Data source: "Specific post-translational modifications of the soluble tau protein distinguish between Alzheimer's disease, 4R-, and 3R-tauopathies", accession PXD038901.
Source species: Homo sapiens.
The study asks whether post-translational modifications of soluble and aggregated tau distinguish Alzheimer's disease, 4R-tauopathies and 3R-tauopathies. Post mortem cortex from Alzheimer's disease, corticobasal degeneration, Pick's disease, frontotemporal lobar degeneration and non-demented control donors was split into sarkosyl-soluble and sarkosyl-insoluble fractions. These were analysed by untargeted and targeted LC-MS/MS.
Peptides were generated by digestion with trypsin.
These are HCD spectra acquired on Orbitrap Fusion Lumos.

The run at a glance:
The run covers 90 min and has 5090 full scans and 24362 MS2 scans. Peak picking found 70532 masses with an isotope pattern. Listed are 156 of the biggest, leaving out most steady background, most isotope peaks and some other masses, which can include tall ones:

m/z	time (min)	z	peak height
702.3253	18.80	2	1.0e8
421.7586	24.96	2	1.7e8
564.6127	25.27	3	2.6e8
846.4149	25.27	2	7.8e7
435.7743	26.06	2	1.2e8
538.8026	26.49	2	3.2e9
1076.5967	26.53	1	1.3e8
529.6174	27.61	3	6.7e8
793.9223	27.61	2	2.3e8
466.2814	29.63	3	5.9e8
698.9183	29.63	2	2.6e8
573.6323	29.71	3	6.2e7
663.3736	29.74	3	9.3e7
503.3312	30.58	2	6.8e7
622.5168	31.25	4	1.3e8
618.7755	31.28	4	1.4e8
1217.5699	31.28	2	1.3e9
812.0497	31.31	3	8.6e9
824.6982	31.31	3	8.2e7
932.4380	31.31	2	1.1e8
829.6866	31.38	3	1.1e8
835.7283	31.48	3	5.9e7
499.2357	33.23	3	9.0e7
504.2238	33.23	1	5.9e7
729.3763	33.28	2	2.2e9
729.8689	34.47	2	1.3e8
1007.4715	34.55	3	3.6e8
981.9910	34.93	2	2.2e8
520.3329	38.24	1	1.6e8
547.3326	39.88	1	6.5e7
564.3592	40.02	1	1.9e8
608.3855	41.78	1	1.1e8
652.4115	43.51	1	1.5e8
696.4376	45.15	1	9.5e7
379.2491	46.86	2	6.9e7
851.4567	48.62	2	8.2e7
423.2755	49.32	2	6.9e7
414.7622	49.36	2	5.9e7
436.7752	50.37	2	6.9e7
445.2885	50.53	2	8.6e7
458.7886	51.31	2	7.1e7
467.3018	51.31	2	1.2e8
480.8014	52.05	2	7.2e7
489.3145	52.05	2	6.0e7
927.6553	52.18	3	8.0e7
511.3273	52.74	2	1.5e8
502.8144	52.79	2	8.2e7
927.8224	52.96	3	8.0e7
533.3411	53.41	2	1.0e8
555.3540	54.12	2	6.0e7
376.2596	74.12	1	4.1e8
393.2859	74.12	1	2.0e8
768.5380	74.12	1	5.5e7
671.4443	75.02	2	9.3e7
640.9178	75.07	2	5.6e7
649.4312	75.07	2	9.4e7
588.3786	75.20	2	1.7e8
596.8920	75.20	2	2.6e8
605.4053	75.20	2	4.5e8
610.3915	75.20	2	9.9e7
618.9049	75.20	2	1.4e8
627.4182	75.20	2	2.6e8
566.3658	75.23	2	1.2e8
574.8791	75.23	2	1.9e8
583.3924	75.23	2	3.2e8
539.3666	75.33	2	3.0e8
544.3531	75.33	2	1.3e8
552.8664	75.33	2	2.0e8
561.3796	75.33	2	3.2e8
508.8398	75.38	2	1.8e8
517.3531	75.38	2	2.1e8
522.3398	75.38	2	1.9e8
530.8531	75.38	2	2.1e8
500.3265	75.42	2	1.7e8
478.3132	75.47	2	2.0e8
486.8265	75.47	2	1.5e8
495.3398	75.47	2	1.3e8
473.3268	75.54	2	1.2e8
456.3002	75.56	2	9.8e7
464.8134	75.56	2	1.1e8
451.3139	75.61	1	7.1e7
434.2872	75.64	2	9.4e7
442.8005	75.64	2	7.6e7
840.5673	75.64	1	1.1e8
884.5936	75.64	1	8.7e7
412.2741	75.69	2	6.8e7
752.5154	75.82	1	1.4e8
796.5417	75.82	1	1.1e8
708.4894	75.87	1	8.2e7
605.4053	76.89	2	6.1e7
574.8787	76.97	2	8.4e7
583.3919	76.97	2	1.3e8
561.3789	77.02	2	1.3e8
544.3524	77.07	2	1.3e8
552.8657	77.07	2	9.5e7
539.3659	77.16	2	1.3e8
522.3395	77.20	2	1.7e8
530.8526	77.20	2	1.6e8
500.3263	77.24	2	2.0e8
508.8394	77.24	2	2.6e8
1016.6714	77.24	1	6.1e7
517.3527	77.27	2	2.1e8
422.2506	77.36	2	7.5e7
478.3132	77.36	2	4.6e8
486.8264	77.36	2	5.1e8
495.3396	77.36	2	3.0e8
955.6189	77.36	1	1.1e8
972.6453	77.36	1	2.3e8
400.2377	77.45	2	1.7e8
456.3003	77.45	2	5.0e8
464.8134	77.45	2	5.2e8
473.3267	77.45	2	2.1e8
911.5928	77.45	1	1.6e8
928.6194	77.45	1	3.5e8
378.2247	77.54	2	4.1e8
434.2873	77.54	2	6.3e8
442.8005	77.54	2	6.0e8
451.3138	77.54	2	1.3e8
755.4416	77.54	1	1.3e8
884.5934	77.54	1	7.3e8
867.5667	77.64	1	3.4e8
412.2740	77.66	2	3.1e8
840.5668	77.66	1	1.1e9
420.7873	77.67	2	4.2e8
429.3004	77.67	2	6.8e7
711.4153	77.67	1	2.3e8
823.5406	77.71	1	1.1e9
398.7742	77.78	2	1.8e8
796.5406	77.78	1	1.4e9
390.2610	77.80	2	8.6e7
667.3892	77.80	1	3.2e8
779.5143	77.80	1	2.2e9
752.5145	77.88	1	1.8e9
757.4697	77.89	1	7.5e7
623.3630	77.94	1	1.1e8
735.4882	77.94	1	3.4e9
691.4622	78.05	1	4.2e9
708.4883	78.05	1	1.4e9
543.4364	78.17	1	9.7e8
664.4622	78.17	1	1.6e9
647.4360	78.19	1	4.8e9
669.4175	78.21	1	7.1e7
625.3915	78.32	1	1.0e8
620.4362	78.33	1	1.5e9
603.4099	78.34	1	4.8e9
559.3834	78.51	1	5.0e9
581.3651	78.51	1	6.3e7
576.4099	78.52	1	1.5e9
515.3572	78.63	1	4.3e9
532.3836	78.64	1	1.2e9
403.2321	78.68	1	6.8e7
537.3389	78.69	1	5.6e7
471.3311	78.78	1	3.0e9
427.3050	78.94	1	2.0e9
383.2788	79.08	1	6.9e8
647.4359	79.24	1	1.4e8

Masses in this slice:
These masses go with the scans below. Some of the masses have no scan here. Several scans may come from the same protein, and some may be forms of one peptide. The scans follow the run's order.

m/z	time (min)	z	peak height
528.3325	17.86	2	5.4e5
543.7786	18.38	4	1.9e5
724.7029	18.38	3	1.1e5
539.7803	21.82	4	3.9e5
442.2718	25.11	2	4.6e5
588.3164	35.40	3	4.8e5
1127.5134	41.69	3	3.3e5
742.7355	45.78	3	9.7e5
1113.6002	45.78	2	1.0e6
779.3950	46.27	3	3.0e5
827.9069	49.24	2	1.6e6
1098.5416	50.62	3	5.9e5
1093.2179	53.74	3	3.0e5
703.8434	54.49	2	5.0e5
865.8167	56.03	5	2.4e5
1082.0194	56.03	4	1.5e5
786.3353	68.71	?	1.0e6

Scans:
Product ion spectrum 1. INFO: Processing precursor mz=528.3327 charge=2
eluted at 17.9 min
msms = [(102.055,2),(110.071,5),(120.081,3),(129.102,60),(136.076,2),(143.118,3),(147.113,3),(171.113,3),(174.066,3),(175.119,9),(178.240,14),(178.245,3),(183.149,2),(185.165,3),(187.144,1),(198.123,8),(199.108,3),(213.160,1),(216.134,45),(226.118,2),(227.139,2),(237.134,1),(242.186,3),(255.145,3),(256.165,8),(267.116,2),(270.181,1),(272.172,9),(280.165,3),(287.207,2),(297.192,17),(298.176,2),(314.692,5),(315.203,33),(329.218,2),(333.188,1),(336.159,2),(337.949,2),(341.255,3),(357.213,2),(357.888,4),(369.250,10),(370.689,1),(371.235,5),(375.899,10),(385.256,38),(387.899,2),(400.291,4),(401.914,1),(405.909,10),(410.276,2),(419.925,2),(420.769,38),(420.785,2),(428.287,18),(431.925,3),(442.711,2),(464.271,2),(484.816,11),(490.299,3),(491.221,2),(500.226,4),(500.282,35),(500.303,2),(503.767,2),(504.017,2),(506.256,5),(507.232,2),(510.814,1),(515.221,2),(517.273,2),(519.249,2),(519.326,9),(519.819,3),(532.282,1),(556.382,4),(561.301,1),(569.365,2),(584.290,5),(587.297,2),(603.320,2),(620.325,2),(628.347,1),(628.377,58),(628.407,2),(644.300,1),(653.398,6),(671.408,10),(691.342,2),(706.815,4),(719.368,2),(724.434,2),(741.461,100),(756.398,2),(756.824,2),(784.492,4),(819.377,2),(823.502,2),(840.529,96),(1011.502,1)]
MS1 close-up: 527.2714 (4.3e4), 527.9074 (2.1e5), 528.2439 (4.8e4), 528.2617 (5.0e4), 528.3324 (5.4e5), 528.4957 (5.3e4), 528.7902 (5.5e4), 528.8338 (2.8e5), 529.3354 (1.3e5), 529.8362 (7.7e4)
Peak labels: y1 +R = 175.12, y2 +P = 272.17, y3 +L = 385.26, y4 +D = 500.28, y5 +K = 628.38, y5++ = 314.69, y6 +L = 741.46, y6++ = 371.24, y7 +V = 840.53, y7++ = 420.77, y8++ +K = 484.82, b2 +SK = 216.13, b3 +V = 315.20, b4 +L = 428.29, b5 +K = 556.38, b6 +D = 671.41, b7 +L = 784.49, y2-NH3 = 255.15, y6-NH3 = 724.43, y7-NH3 = 823.50, b2-H2O = 198.12, b2-NH3 = 199.11, b3-H2O = 297.19, b3-NH3 = 298.18, b4-H2O = 410.28, b5-NH3++ = 270.18, b6-H2O = 653.40, a3 = 287.21, a4 = 400.29, precursor-H2O++ = 519.33, precursor-NH3++ = 519.82, internal VL-CO = 185.17, internal VL = 213.16, internal LK = 242.19, internal KVL = 341.26, internal LKD = 357.21
Candidate: SKVLKDLPR
Est. probability: 0.99
Also possible: none
Source protein: Pyruvate carboxylase, mitochondrial (PC, P11498)

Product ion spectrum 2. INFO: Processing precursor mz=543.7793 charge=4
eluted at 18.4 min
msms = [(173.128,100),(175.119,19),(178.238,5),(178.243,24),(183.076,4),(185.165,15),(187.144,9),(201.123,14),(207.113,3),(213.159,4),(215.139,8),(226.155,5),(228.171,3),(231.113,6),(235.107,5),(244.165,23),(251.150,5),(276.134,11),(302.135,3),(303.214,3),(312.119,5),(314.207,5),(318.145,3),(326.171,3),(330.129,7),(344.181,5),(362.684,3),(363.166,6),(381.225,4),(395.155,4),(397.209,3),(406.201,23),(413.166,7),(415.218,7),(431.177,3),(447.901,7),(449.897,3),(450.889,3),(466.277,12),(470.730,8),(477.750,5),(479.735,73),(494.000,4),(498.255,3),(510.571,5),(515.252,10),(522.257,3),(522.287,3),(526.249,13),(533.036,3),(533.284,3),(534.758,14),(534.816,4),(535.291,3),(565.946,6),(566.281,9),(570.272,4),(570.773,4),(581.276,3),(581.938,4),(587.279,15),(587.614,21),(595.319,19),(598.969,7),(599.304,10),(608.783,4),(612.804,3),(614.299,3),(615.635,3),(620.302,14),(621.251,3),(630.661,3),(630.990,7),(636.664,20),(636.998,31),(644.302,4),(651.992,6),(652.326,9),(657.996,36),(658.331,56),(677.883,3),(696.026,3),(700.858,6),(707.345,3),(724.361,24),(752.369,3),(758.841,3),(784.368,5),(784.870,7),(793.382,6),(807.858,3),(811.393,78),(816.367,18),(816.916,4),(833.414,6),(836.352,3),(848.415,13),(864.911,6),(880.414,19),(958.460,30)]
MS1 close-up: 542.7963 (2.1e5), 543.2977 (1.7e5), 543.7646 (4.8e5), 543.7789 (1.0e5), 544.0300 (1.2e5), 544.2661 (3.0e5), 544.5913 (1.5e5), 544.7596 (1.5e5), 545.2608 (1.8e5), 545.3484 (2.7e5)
Peak labels: y2 +PK = 244.17, y3 +H = 381.23, y9++ = 608.78, y10++ +A = 644.30, y13++ +DTQ = 816.37, y14++ +K = 880.41, y14+++ = 587.28, y15+++ +V = 620.30, y16+++ +L = 658.00, b2 +SI = 201.12, b3 +L = 314.21, y2-H2O = 226.16, y13-CH4SO++ = 784.37, y13-NH3++ = 807.86, y14-CH4SO++ = 848.42, a2 = 173.13, y14+++ isotope = 587.61, y16+++ isotope = 658.33, y13-CH4SO++ isotope = 784.87
Candidate: SILVKDTQAM(+15.99)KEM(+15.99)HFHPK
Est. probability: 0.99
Also possible: none
Source protein: Pyruvate carboxylase, mitochondrial (PC, P11498)
Looks chimeric with: GAFSEEYKR/2 at m/z 543.76, with y1 = 175.12, b3 = 276.13, y2 = 303.21, b4 = 363.17, y3 = 466.28, y4 = 595.32, b6 = 621.25, y5 = 724.36, y6 = 811.39, y7 = 958.46

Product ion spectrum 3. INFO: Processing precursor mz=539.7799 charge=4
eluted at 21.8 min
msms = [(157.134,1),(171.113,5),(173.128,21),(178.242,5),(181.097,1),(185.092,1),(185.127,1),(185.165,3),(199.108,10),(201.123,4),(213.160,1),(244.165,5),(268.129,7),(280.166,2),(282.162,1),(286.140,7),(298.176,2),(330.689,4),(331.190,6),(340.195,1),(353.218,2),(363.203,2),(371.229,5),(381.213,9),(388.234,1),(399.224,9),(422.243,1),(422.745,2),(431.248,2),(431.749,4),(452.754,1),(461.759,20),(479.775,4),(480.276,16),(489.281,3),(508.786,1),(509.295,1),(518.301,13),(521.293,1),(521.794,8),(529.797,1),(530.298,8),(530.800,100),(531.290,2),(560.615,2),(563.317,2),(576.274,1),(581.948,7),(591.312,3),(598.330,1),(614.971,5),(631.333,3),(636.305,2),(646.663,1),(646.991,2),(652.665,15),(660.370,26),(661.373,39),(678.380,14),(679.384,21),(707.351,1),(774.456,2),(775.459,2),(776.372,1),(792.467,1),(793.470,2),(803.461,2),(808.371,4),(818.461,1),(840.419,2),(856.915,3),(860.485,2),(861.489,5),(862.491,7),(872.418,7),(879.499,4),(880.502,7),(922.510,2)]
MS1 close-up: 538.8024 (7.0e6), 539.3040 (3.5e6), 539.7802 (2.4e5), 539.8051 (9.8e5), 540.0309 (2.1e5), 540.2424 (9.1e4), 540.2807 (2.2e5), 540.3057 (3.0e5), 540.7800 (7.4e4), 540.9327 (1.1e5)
Compared with scan 2, this peptide measures about 16.00 Da lighter. Shared peaks include scan 2's b2 and y2. Moved by the same mass, divided by the ion's charge: that scan's y10++ to 636.31, y13++ to 808.37, y14++ to 872.42, y14+++ to 581.95, y15+++ to 614.97.
Peak labels: y2 +PK = 244.17, y10++ = 636.31, y13++ +DTQ = 808.37, y14++ +K = 872.42, y14+++ = 581.95, y15+++ +V = 614.97, y16+++ +L = 652.67, b2 +SI = 201.12, y13-CH4SO++ = 776.37, y14-CH4SO++ = 840.42, a2 = 173.13
Candidate: SILVKDTQAMKEM(+15.99)HFHPK
Est. probability: 0.55
Also possible: SILVKDTQAM(+15.99)KEMHFHPK (prob. 0.35)
Too few site-determining ions to place the modification firmly.
Source protein: Pyruvate carboxylase, mitochondrial (PC, P11498)

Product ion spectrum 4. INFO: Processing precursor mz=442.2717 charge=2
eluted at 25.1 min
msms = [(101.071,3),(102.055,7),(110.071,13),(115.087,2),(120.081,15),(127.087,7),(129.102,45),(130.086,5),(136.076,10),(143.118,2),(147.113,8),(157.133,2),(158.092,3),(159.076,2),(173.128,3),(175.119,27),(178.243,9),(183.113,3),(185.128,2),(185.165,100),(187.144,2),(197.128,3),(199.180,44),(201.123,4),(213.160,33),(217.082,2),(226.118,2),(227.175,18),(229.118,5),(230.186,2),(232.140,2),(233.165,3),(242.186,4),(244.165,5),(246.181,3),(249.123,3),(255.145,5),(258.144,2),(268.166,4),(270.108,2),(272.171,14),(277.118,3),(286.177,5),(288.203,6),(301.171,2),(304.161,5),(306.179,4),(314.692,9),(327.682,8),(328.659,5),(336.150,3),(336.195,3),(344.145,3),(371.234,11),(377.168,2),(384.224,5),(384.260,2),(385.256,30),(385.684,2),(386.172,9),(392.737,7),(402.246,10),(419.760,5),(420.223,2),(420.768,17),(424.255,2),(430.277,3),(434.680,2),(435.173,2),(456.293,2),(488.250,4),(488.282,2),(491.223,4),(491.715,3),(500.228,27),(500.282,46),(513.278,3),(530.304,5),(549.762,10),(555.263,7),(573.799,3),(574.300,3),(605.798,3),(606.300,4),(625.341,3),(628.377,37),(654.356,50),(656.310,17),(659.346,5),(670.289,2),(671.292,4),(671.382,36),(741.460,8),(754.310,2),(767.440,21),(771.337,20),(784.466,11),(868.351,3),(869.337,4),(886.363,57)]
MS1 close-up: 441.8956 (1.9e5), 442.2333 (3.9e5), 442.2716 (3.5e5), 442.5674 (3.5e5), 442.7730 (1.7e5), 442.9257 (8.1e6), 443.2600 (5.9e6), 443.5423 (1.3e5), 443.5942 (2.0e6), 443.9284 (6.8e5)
Against scan 1, this peptide measures about 172.12 Da lighter. Recurring here: that scan's y1, y2, y3 and y4. Shifted by that mass: that scan's b5 to 384.26 (b3 here).
Peak labels: y1 +R = 175.12, y2 +P = 272.17, y3 +L = 385.26, y4 +D = 500.28, y5 +K(+43.01) = 671.38, y5++ = 336.20, y6 +L = 784.47, y6++ = 392.74, b2 +VL = 213.16, b3 +K(+43.01) = 384.26, y1-NH3 = 158.09, y2-NH3 = 255.15, y5-NH3 = 654.36, y5-NH3++ = 327.68, y6-NH3 = 767.44, y6-NH3++ = 384.22, a2 = 185.17, internal DL-CO = 201.12, internal DL = 229.12
Candidate: VLK(+43.01)DLPR
Est. probability: 0.90
Also possible: none
Source protein: Pyruvate carboxylase, mitochondrial (PC, P11498)

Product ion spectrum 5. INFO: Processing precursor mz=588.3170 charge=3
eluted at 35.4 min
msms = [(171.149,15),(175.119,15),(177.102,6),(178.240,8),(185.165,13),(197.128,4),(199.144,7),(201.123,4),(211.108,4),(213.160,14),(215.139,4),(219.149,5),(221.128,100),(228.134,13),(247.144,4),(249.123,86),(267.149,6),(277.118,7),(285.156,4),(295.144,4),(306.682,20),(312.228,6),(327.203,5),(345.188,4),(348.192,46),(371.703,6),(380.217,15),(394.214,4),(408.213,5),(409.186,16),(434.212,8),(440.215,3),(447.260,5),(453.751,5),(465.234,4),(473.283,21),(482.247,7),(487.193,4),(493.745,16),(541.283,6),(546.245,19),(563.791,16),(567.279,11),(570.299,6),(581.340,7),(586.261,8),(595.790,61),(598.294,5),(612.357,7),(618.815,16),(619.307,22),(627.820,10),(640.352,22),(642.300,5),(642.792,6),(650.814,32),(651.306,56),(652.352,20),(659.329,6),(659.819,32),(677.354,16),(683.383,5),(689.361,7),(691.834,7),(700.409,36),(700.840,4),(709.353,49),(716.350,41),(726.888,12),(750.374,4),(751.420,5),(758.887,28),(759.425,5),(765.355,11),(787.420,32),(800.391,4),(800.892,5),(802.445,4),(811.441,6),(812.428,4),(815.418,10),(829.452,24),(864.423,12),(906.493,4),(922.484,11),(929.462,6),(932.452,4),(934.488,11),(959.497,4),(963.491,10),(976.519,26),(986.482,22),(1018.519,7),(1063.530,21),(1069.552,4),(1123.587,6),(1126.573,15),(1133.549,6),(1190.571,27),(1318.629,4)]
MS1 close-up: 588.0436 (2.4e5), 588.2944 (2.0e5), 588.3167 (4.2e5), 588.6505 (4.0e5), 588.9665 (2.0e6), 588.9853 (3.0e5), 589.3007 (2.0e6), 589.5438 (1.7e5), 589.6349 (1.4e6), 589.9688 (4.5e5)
Peak labels: y1 +R = 175.12, y4 +GQL = 473.28, y6 +LN = 700.41, y7 +E = 829.45, y8 +F = 976.52, y9 +F = 1123.59, b5 = 541.28, b6 +V = 640.35, b7 +F = 787.42, b7++ = 394.21, b8 +F = 934.49, b9 +E = 1063.53, y5-NH3 = 570.30, y6-NH3 = 683.38, y7-H2O = 811.44, y7-NH3 = 812.43, y8-NH3 = 959.50, a6 = 612.36, a7 = 759.43, a8 = 906.49
Candidate: AGQRQVFFELNGQLR
Est. probability: 0.99
Also possible: none
Source protein: Pyruvate carboxylase, mitochondrial (PC, P11498)

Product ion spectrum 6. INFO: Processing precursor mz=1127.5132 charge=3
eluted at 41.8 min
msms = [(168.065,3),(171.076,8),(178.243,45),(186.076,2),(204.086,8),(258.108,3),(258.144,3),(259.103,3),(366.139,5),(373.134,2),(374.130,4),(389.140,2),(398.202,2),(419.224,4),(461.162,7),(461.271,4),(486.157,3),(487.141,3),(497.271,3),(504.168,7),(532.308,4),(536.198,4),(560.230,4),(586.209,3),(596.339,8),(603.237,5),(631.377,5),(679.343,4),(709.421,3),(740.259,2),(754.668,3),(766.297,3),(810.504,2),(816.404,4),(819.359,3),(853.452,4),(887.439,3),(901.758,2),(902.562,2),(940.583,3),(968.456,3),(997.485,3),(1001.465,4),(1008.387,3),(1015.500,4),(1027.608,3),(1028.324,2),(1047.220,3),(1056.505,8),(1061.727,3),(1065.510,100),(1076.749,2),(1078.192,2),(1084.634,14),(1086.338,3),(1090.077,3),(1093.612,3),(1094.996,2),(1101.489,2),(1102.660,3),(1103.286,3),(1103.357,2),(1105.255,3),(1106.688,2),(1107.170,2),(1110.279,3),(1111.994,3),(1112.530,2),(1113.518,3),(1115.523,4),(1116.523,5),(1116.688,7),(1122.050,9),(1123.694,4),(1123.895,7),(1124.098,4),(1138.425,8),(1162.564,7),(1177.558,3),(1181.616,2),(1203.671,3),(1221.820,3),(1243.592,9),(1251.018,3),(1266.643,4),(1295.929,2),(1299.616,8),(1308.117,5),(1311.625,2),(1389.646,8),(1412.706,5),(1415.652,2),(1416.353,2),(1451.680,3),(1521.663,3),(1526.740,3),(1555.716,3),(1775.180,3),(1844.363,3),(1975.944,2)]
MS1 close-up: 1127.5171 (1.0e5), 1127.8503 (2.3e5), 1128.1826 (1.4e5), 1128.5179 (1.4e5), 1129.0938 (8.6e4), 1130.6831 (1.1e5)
Peak labels: y5 = 461.27, y7 +SM = 679.34, y8 +H = 816.40, y9 +A = 887.44, y10 +Q = 1015.50, y11 +F = 1162.56, y12 +H = 1299.62, y13 +L = 1412.71, y14 +N = 1526.74, y18 = 1975.94, y20++ +PG = 1065.51, y21++ +I = 1122.05, y23++ +NE = 1243.59, y24++ +E = 1308.12, y25++ +Y = 1389.65, b4 = 389.14, b5 +D = 504.17, b6 +V = 603.24, b7 +Y = 766.30, b10 +ENE = 1138.43, y10-H2O = 997.49, y20-H2O++ = 1056.51, y22-H2O++ = 1177.56, b5-H2O = 486.16, b5-NH3 = 487.14, b6-NH3 = 586.21, internal LGS = 258.14, internal GNS = 259.10, internal ENE = 373.13, internal GNSD = 374.13, internal YENE = 536.20
Candidate: (+43.01)-SGNSDVYENEIPGGQYTNLHFQAHSMGLGSK
Est. probability: 0.40
Also possible: other (prob. 0.60)
Source protein: Pyruvate carboxylase, mitochondrial (PC, P11498), if the peptide is right

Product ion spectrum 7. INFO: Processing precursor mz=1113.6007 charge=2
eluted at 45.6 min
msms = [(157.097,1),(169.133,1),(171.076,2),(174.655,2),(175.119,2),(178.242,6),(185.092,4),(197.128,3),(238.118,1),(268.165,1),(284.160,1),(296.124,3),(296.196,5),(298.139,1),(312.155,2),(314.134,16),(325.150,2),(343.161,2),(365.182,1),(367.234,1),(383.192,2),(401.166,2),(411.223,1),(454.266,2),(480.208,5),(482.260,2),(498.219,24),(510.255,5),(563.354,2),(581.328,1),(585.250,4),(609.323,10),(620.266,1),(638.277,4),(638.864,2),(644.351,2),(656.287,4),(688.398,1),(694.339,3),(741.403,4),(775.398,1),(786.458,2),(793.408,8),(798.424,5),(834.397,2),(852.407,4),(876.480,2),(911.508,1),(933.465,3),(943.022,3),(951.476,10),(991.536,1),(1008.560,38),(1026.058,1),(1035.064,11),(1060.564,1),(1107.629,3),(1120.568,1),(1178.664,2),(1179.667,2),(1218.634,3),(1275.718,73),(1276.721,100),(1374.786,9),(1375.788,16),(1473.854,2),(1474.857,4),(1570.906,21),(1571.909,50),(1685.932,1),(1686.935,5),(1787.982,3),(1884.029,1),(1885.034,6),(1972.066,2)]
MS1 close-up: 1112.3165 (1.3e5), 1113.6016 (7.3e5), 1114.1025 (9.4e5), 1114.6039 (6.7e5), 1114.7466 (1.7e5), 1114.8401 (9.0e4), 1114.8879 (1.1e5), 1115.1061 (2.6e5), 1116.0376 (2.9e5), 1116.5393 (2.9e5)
Peak labels: y1 +R = 175.12, y6 = 644.35, y7 +P = 741.40, y8 +G = 798.42, y9 +I = 911.51, y10 +P = 1008.56, y11 +V = 1107.63, y12 +A = 1178.66, y13 +P = 1275.72, y14 +V = 1374.79, y15 +V = 1473.85, y16 +P = 1570.91, y17 +D = 1685.93, y19 +PT = 1884.03, b4 = 343.16, b7 +PTD = 656.29, b9 +PV = 852.41, b10 +V = 951.48, b13 +PAV = 1218.63, y10-NH3 = 991.54, y12-NH3++ = 581.33, y21-NH3++ = 1026.06, b3-H2O = 238.12, b4-H2O = 325.15, b7-H2O = 638.28, b9-H2O = 834.40, b10-H2O = 933.47, internal VPA = 268.17, internal PTD-H2O = 296.12, internal PVV = 296.20, internal DPV = 312.16, internal PTD = 314.13, internal VVPA = 367.23, internal PSPT = 383.19, internal SPTD = 401.17, internal DPVV = 411.22, internal PSPTD = 498.22, internal PTDPV = 510.26, internal PVVPAV = 563.35, internal PTDPVV = 609.32, y12 isotope = 1179.67, y13 isotope = 1276.72
Candidate: ASPSPTDPVVPAVPIGPPPAGFR
Est. probability: 0.99
Also possible: none
Source protein: Pyruvate carboxylase, mitochondrial (PC, P11498)

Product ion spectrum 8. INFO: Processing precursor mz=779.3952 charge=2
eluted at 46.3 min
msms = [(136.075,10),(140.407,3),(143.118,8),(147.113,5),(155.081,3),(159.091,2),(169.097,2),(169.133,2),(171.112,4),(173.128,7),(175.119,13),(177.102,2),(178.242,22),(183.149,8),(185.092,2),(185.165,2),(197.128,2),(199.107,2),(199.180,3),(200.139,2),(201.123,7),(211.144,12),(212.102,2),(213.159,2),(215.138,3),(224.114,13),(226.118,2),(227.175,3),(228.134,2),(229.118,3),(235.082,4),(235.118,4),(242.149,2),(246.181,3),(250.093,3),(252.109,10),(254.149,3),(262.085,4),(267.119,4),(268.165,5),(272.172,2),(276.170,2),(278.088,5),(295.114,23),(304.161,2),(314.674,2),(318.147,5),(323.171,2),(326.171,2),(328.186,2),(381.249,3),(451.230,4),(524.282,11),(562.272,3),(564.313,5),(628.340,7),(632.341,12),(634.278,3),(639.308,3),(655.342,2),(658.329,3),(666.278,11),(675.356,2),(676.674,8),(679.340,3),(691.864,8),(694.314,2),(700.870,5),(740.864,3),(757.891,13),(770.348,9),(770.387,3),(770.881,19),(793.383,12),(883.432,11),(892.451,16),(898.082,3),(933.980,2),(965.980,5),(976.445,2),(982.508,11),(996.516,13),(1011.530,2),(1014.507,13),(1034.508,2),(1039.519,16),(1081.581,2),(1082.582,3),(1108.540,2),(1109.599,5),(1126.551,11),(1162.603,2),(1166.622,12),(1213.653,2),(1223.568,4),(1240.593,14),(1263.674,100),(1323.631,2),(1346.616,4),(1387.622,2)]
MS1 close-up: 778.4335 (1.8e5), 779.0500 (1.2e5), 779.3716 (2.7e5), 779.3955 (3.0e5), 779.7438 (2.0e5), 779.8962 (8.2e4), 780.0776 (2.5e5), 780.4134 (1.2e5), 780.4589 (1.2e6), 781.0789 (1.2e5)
Peak labels: y1 +R = 175.12, y4 +TTF = 524.28, y5 +D = 639.31, y6 +M = 770.35, y7 +L = 883.43, y8 +L = 996.52, y9 +L = 1109.60, y10 +G = 1166.62, y11 +P = 1263.67, y11++ = 632.34, y12++ +H = 700.87, b2 +(+43.01)-NH = 295.11, b5 +PGL = 562.27, b6 +L = 675.36, b9 +LMD = 1034.51, y12-H2O++ = 691.86, b2-NH3 = 278.09, b6-NH3 = 658.33, a2 = 267.12, precursor-H2O++ = 770.39, precursor-NH3++ = 770.88, internal GL-CO = 143.12, internal PG = 155.08, internal GL = 171.11, internal LL-CO = 199.18, internal LL = 227.18, internal HP = 235.12, internal PGL = 268.17, internal PGLL = 381.25
Candidate: (+43.01)-NHPGLLLMDTTFR
Est. probability: 0.85
Also possible: other (prob. 0.15)
Source protein: Pyruvate carboxylase, mitochondrial (PC, P11498)

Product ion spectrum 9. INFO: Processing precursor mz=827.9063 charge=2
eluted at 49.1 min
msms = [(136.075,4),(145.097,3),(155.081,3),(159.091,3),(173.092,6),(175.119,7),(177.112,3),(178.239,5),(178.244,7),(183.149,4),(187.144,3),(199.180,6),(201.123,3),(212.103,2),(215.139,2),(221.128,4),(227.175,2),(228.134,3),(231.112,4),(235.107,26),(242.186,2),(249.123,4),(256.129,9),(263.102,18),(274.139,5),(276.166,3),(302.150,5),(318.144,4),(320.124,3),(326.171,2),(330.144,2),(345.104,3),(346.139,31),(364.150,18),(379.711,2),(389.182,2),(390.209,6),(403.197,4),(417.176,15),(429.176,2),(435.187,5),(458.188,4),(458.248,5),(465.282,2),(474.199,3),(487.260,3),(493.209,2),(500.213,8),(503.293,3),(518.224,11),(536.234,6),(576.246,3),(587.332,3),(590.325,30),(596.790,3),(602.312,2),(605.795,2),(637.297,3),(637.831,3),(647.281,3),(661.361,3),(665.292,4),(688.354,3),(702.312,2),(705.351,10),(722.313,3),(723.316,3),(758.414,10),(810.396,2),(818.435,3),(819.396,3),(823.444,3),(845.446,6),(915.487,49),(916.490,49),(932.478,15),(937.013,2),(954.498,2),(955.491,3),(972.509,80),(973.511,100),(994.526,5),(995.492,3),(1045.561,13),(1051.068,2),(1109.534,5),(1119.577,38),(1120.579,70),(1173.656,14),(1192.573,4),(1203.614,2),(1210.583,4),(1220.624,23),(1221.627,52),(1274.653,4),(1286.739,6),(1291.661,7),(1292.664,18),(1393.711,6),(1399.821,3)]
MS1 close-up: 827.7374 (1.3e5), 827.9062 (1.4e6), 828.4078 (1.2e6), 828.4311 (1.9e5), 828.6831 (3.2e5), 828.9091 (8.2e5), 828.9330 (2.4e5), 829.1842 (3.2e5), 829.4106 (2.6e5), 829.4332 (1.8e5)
Peak labels: y1 +R = 175.12, y2 +T = 276.17, y3 +N = 390.21, y4 +L = 503.29, y5 +S = 590.33, y6 +D = 705.35, y7 +L = 818.44, y8 +P = 915.49, y8++ = 458.25, y9 +G = 972.51, y10 +F = 1119.58, y11 +T = 1220.62, y12 +A = 1291.66, b2 +DF = 263.10, b3 +T = 364.15, b4 +A = 435.19, b5 +T = 536.23, y9-H2O = 954.50, y9-NH3 = 955.49, b3-H2O = 346.14, b4-H2O = 417.18, b5-H2O = 518.22, b6-H2O = 665.29, b7-H2O = 722.31, a2 = 235.11, precursor-NH3++ = 819.40, internal TA-CO = 145.10, internal GP = 155.08, internal TA = 173.09, internal SL = 201.12, internal FT-CO = 221.13, internal LN = 228.13, internal FT-H2O = 231.11, internal FT = 249.12, internal TAT-H2O = 256.13, internal TAT = 274.14, internal FGP = 302.15, internal PLD = 326.17, internal TFGP = 403.20, y8 isotope = 916.49
Candidate: DFTATFGPLDSLNTR
Est. probability: 0.99
Also possible: none
Source protein: Pyruvate carboxylase, mitochondrial (PC, P11498)

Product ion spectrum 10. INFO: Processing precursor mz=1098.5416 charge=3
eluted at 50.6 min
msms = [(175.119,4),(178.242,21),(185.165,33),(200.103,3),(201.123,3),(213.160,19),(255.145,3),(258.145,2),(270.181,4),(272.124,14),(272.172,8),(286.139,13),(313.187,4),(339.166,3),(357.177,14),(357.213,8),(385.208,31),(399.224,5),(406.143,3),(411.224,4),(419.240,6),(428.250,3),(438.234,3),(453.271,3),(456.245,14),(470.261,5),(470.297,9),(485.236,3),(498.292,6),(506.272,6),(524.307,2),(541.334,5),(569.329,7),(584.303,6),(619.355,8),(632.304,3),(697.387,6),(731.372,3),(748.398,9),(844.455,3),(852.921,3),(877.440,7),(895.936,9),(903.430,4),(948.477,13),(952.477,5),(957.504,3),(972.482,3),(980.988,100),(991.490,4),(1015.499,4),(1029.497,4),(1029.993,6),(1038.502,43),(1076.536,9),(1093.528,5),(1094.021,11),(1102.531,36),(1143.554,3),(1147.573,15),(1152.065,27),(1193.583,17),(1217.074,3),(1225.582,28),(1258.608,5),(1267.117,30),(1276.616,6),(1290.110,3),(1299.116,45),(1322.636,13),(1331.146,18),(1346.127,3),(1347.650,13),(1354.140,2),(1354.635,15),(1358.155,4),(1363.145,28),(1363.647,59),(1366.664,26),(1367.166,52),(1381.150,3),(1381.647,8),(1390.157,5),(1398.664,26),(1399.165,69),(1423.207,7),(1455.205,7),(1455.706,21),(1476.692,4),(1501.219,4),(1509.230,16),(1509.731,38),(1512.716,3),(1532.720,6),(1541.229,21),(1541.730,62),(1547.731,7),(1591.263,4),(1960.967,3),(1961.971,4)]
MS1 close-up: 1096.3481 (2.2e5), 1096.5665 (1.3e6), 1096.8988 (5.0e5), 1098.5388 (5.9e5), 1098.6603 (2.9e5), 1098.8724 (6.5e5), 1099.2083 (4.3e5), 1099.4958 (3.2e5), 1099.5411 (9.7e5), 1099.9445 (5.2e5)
Peak labels: y1 +R = 175.12, y2 +P = 272.17, y3 +F = 419.24, y4 +S = 506.27, y5 +L = 619.36, y6 +E = 748.40, y7 +E = 877.44, y8 +A = 948.48, y9 +Q = 1076.54, y10 +A = 1147.57, y11 +E = 1276.62, y12 +A = 1347.65, y13 +E = 1476.69, y14 +A = 1547.73, y16++ +SR = 895.94, y17++ +L = 952.48, y18 +G = 1960.97, y18++ = 980.99, y19++ +N(+0.98) = 1038.50, y20++ +Q = 1102.53, y21++ +V = 1152.07, y22++ +M(+15.99) = 1225.58, y23++ +F = 1299.12, y24++ +Q = 1363.15, y25++ +A = 1398.66, y26++ +L = 1455.21, y27++ +D = 1512.72, y28++ +G = 1541.23, b2 +IV = 213.16, b3 +G = 270.18, b4 +D = 385.21, b5 +L = 498.29, b6 +A = 569.33, b7 +Q = 697.39, b8 +F = 844.46, b9 +M(+15.99) = 991.49, y2-NH3 = 255.15, y6-NH3 = 731.37, y11-H2O = 1258.61, y18-NH3++ = 972.48, y19-H2O++ = 1029.50, y19-NH3++ = 1029.99, y20-H2O++ = 1093.53, y20-NH3++ = 1094.02, y21-NH3++ = 1143.55, y22-CH4SO++ = 1193.58, y22-NH3++ = 1217.07, y23-CH4SO++ = 1267.12, y23-H2O++ = 1290.11, y24-CH4SO++ = 1331.15, y24-H2O++ = 1354.14, y24-NH3++ = 1354.64, y25-CH4SO++ = 1366.66, y25-NH3++ = 1390.16, y26-CH4SO++ = 1423.21, y28-CH4SO++ = 1509.23, y28-NH3++ = 1532.72, a2 = 185.17, a4 = 357.21, a5 = 470.30, a6 = 541.33, internal AQ = 200.10, internal LS = 201.12, internal GLS = 258.15, internal VGD = 272.12, internal GDL = 286.14, internal LAQ = 313.19, internal GDLA = 357.18, y24++ isotope = 1363.65, y25-CH4SO++ isotope = 1367.17, y25++ isotope = 1399.17, y26++ isotope = 1455.71, y28-CH4SO++ isotope = 1509.73, y28++ isotope = 1541.73, y18 isotope = 1961.97
Candidate: IVGDLAQFM(+15.99)VQN(+0.98)GLSRAEAEAQAEELSFPR
Est. probability: 0.99
Also possible: none
Source protein: Pyruvate carboxylase, mitochondrial (PC, P11498)

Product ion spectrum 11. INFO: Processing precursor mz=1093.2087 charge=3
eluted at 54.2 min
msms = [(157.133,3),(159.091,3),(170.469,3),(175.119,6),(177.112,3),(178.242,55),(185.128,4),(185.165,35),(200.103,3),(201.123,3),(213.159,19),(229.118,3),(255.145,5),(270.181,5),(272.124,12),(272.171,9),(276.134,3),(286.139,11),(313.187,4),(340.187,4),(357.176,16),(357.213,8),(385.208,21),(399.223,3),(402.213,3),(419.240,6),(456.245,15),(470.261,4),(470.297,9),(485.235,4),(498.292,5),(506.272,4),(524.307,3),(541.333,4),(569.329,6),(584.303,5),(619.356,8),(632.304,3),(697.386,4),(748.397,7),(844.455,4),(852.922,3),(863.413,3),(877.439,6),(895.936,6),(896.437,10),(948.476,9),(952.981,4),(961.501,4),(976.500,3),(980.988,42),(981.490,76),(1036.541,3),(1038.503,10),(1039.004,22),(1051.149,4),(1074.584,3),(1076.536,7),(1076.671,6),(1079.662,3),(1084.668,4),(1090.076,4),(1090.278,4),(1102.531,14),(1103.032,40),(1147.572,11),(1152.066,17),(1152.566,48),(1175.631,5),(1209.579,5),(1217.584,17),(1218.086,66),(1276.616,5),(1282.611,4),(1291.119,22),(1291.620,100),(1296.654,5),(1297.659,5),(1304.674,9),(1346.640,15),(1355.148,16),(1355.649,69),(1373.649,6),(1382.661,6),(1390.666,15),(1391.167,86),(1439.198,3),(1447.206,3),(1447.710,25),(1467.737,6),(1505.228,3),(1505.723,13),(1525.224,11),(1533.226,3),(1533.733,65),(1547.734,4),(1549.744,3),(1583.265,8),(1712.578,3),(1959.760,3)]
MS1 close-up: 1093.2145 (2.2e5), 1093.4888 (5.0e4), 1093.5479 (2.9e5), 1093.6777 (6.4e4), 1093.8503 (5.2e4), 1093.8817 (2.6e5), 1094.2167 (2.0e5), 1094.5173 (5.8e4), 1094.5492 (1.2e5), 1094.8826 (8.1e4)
Relative to scan 10, the neutral mass is about 16.00 Da lighter. Recurring here: that scan's y10, y11, y14, y16++, y18++, y19++, y20++ and y21++. Moved by the same mass, divided by the ion's charge: scan 10's y22++ to 1217.58, y23++ to 1291.12, y24++ to 1355.15, y25++ to 1390.67, y26++ to 1447.21.
Peak labels: y1 +R = 175.12, y2 +P = 272.17, y3 +F = 419.24, y4 +S = 506.27, y5 +L = 619.36, y6 +E = 748.40, y7 +E = 877.44, y8 +A = 948.48, y9 +Q = 1076.54, y10 +A = 1147.57, y11 +E = 1276.62, y14 +AEA = 1547.73, y16++ +SR = 895.94, y18++ +GL = 980.99, y19++ +N(+0.98) = 1038.50, y20++ +Q = 1102.53, y21++ +V = 1152.07, y22++ +M = 1217.58, y23++ +F = 1291.12, y24++ +Q = 1355.15, y25++ +A = 1390.67, y26++ +L = 1447.21, y28++ +GD = 1533.23, b2 +IV = 213.16, b3 +G = 270.18, b4 +D = 385.21, b5 +L = 498.29, b6 +A = 569.33, b7 +Q = 697.39, b8 +F = 844.46, y2-NH3 = 255.15, y3-NH3 = 402.21, y23-NH3++ = 1282.61, y24-NH3++ = 1346.64, a2 = 185.17, a4 = 357.21, a5 = 470.30, a6 = 541.33, internal VGD = 272.12, internal GDL = 286.14, internal LAQ = 313.19, internal GDLA = 357.18, y16++ isotope = 896.44, y18++ isotope = 981.49, y19++ isotope = 1039.00
Candidate: IVGDLAQFMVQN(+0.98)GLSRAEAEAQAEELSFPR
Est. probability: 0.90
Also possible: none
Source protein: Pyruvate carboxylase, mitochondrial (PC, P11498)

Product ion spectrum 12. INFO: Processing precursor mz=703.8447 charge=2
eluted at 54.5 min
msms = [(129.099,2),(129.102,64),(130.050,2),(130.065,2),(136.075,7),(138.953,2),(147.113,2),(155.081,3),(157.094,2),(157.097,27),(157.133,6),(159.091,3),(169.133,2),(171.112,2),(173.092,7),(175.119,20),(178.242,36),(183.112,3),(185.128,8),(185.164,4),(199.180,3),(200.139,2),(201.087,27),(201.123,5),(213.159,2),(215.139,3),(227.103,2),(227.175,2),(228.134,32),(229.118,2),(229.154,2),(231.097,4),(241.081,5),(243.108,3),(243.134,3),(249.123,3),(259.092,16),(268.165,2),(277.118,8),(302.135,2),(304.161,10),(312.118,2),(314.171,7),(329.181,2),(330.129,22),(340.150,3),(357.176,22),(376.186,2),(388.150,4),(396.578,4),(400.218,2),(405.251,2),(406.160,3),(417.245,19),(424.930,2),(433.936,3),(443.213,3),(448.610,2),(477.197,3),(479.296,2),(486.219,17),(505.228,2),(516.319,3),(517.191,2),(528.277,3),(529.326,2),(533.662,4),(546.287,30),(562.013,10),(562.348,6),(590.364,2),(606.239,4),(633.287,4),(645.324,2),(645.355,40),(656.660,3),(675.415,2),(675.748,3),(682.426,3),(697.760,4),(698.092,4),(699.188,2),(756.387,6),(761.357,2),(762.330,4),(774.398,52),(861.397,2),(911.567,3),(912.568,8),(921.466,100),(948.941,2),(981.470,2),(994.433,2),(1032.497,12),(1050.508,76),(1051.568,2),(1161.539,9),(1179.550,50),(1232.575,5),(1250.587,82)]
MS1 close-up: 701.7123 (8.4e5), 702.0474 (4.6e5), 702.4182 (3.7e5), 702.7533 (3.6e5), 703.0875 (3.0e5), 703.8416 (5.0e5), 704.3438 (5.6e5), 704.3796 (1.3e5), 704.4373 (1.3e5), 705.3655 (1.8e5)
Peak labels: y1 +R = 175.12, y2 +E = 304.16, y3 +L = 417.25, y4 +E = 546.29, y5 +V = 645.36, y6 +E = 774.40, y7 +F = 921.47, y8 +E = 1050.51, y9 +E = 1179.55, y10 +A = 1250.59, b1 +(+43.01)-I = 157.10, b2 +A = 228.13, b3 +E = 357.18, b4 +E = 486.22, b5 +F = 633.29, b6 +E = 762.33, b7 +V = 861.40, b10 +ELE = 1232.58, y3-NH3 = 400.22, y4-H2O = 528.28, y6-H2O = 756.39, y8-H2O = 1032.50, y9-H2O = 1161.54, a1 = 129.10, a2 = 200.14, a3 = 329.18, internal AE-CO = 173.09, internal AE = 201.09, internal EV-CO = 201.12, internal EL-CO = 215.14, internal EV = 229.12, internal EE-CO = 231.10, internal EE-H2O = 241.08, internal EL = 243.13, internal EF-CO = 249.12, internal EE = 259.09, internal EF = 277.12, internal AEE-H2O = 312.12, internal AEE = 330.13, internal FEV = 376.19, internal EEF-H2O = 388.15, internal EEF = 406.16, internal AEEF = 477.20, internal EFEV = 505.23
Candidate: (+43.01)-IAEEFEVELER
Est. probability: 0.90
Also possible: none
Source protein: Pyruvate carboxylase, mitochondrial (PC, P11498)

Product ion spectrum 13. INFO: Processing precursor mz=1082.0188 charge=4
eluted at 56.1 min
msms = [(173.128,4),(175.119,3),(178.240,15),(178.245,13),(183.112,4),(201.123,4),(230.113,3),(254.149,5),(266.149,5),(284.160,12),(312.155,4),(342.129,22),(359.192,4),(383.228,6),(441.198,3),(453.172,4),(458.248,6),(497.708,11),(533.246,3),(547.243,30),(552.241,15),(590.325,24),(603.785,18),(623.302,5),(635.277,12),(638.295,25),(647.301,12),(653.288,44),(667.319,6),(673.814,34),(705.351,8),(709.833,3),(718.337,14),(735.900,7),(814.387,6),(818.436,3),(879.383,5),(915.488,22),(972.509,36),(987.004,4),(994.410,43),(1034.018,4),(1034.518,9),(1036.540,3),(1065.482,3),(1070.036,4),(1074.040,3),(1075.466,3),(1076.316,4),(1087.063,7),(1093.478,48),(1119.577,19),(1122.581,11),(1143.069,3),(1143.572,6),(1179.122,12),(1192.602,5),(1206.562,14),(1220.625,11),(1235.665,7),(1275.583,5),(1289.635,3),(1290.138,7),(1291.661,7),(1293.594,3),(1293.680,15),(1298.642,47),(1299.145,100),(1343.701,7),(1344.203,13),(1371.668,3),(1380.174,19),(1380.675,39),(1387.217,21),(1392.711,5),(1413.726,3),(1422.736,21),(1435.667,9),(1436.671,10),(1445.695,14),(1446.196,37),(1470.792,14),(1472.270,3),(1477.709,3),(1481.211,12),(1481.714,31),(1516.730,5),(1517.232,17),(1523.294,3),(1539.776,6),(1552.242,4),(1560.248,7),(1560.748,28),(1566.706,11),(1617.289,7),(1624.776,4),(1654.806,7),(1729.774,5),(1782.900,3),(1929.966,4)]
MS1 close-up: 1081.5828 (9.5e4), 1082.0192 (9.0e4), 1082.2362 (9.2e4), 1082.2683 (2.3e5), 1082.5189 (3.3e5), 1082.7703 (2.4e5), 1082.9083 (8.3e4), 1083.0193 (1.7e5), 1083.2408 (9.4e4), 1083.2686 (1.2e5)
Against scan 9, the neutral mass is about 2670.25 Da heavier. Shared peaks include that scan's y6, y7, y8, y8++, y9, y10, y11 and y12.
Peak labels: y1 +R = 175.12, y5 = 590.33, y6 +D = 705.35, y7 +L = 818.44, y8 +P = 915.49, y8++ = 458.25, y9 +G = 972.51, y10 +F = 1119.58, y11 +T = 1220.63, y12 +A = 1291.66, y13 +T = 1392.71, y14 +F = 1539.78, y15 +D = 1654.81, y16 +K = 1782.90, y17 +F = 1929.97, y18++ +H = 1034.02, y20++ +FA = 1143.07, y21++ +V = 1192.60, y23++ +PD = 1298.64, y24++ +Y = 1380.17, y25++ +M = 1445.70, y26++ +A = 1481.21, y27++ +A = 1516.73, y28++ +S = 1560.25, b4 = 453.17, b5 +V = 552.24, b6 +T = 653.29, b8 +PE = 879.38, b9 +D = 994.41, b9++ = 497.71, b10 +V = 1093.48, b10++ = 547.24, b11 +L = 1206.56, b11++ = 603.79, b12 +S = 1293.59, b12++ = 647.30, b14 +AA = 1435.67, b14++ = 718.34, b15 +M = 1566.71, b16 +Y = 1729.77, y23-H2O++ = 1289.64, y23-NH3++ = 1290.14, y24-NH3++ = 1371.67, b6-H2O = 635.28, b10-H2O = 1075.47, b12-H2O = 1275.58, b12-H2O++ = 638.30, b13-H2O++ = 673.81, a10 = 1065.48, internal VT-CO = 173.13, internal VT-H2O = 183.11, internal VT = 201.12, internal SAA = 230.11, internal PDV = 312.16, internal PED = 342.13, internal PEDV = 441.20, internal PDVFAH = 667.32, y18++ isotope = 1034.52, y20++ isotope = 1143.57, y23++ isotope = 1299.15, y24++ isotope = 1380.68, b14 isotope = 1436.67, y25++ isotope = 1446.20, y26++ isotope = 1481.71, y27++ isotope = 1517.23
Candidate: HGEEVTPEDVLSAAMYPDVFAHFKDFTATFGPLDSLNTR
Est. probability: 0.99
Also possible: none
Source protein: Pyruvate carboxylase, mitochondrial (PC, P11498)

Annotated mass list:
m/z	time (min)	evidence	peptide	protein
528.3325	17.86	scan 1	SKVLKDLPR	PC
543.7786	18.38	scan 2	SILVKDTQAM(+15.99)KEM(+15.99)HFHPK	PC
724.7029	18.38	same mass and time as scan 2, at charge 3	SILVKDTQAM(+15.99)KEM(+15.99)HFHPK	PC
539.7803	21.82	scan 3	SILVKDTQAMKEM(+15.99)HFHPK (site uncertain)	PC
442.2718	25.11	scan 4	VLK(+43.01)DLPR	PC
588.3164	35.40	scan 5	AGQRQVFFELNGQLR	PC
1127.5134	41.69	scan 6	(+43.01)-SGNSDVYENEIPGGQYTNLHFQAHSMGLGSK (only a guess)	PC, if the peptide is right
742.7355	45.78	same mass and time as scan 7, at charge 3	ASPSPTDPVVPAVPIGPPPAGFR	PC
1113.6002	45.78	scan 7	ASPSPTDPVVPAVPIGPPPAGFR	PC
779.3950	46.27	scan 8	(+43.01)-NHPGLLLMDTTFR	PC
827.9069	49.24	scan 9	DFTATFGPLDSLNTR	PC
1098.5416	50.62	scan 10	IVGDLAQFM(+15.99)VQN(+0.98)GLSRAEAEAQAEELSFPR	PC
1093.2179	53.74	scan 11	IVGDLAQFMVQN(+0.98)GLSRAEAEAQAEELSFPR	PC
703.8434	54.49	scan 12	(+43.01)-IAEEFEVELER	PC
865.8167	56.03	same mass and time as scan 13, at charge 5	HGEEVTPEDVLSAAMYPDVFAHFKDFTATFGPLDSLNTR	PC
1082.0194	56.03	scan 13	HGEEVTPEDVLSAAMYPDVFAHFKDFTATFGPLDSLNTR	PC
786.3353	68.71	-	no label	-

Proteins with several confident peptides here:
- Scans 1, 2, 3, 4, 5, 7, 8, 9, 10, 11, 12 and 13: 10 peptides of Pyruvate carboxylase, mitochondrial (PC, P11498). These scans cover residues 520-542, 559-571, 913-942, 965-973, 998-1036, 1044-1054 and 1071-1103 of its 1178 residues. Scan 6 may belong here too.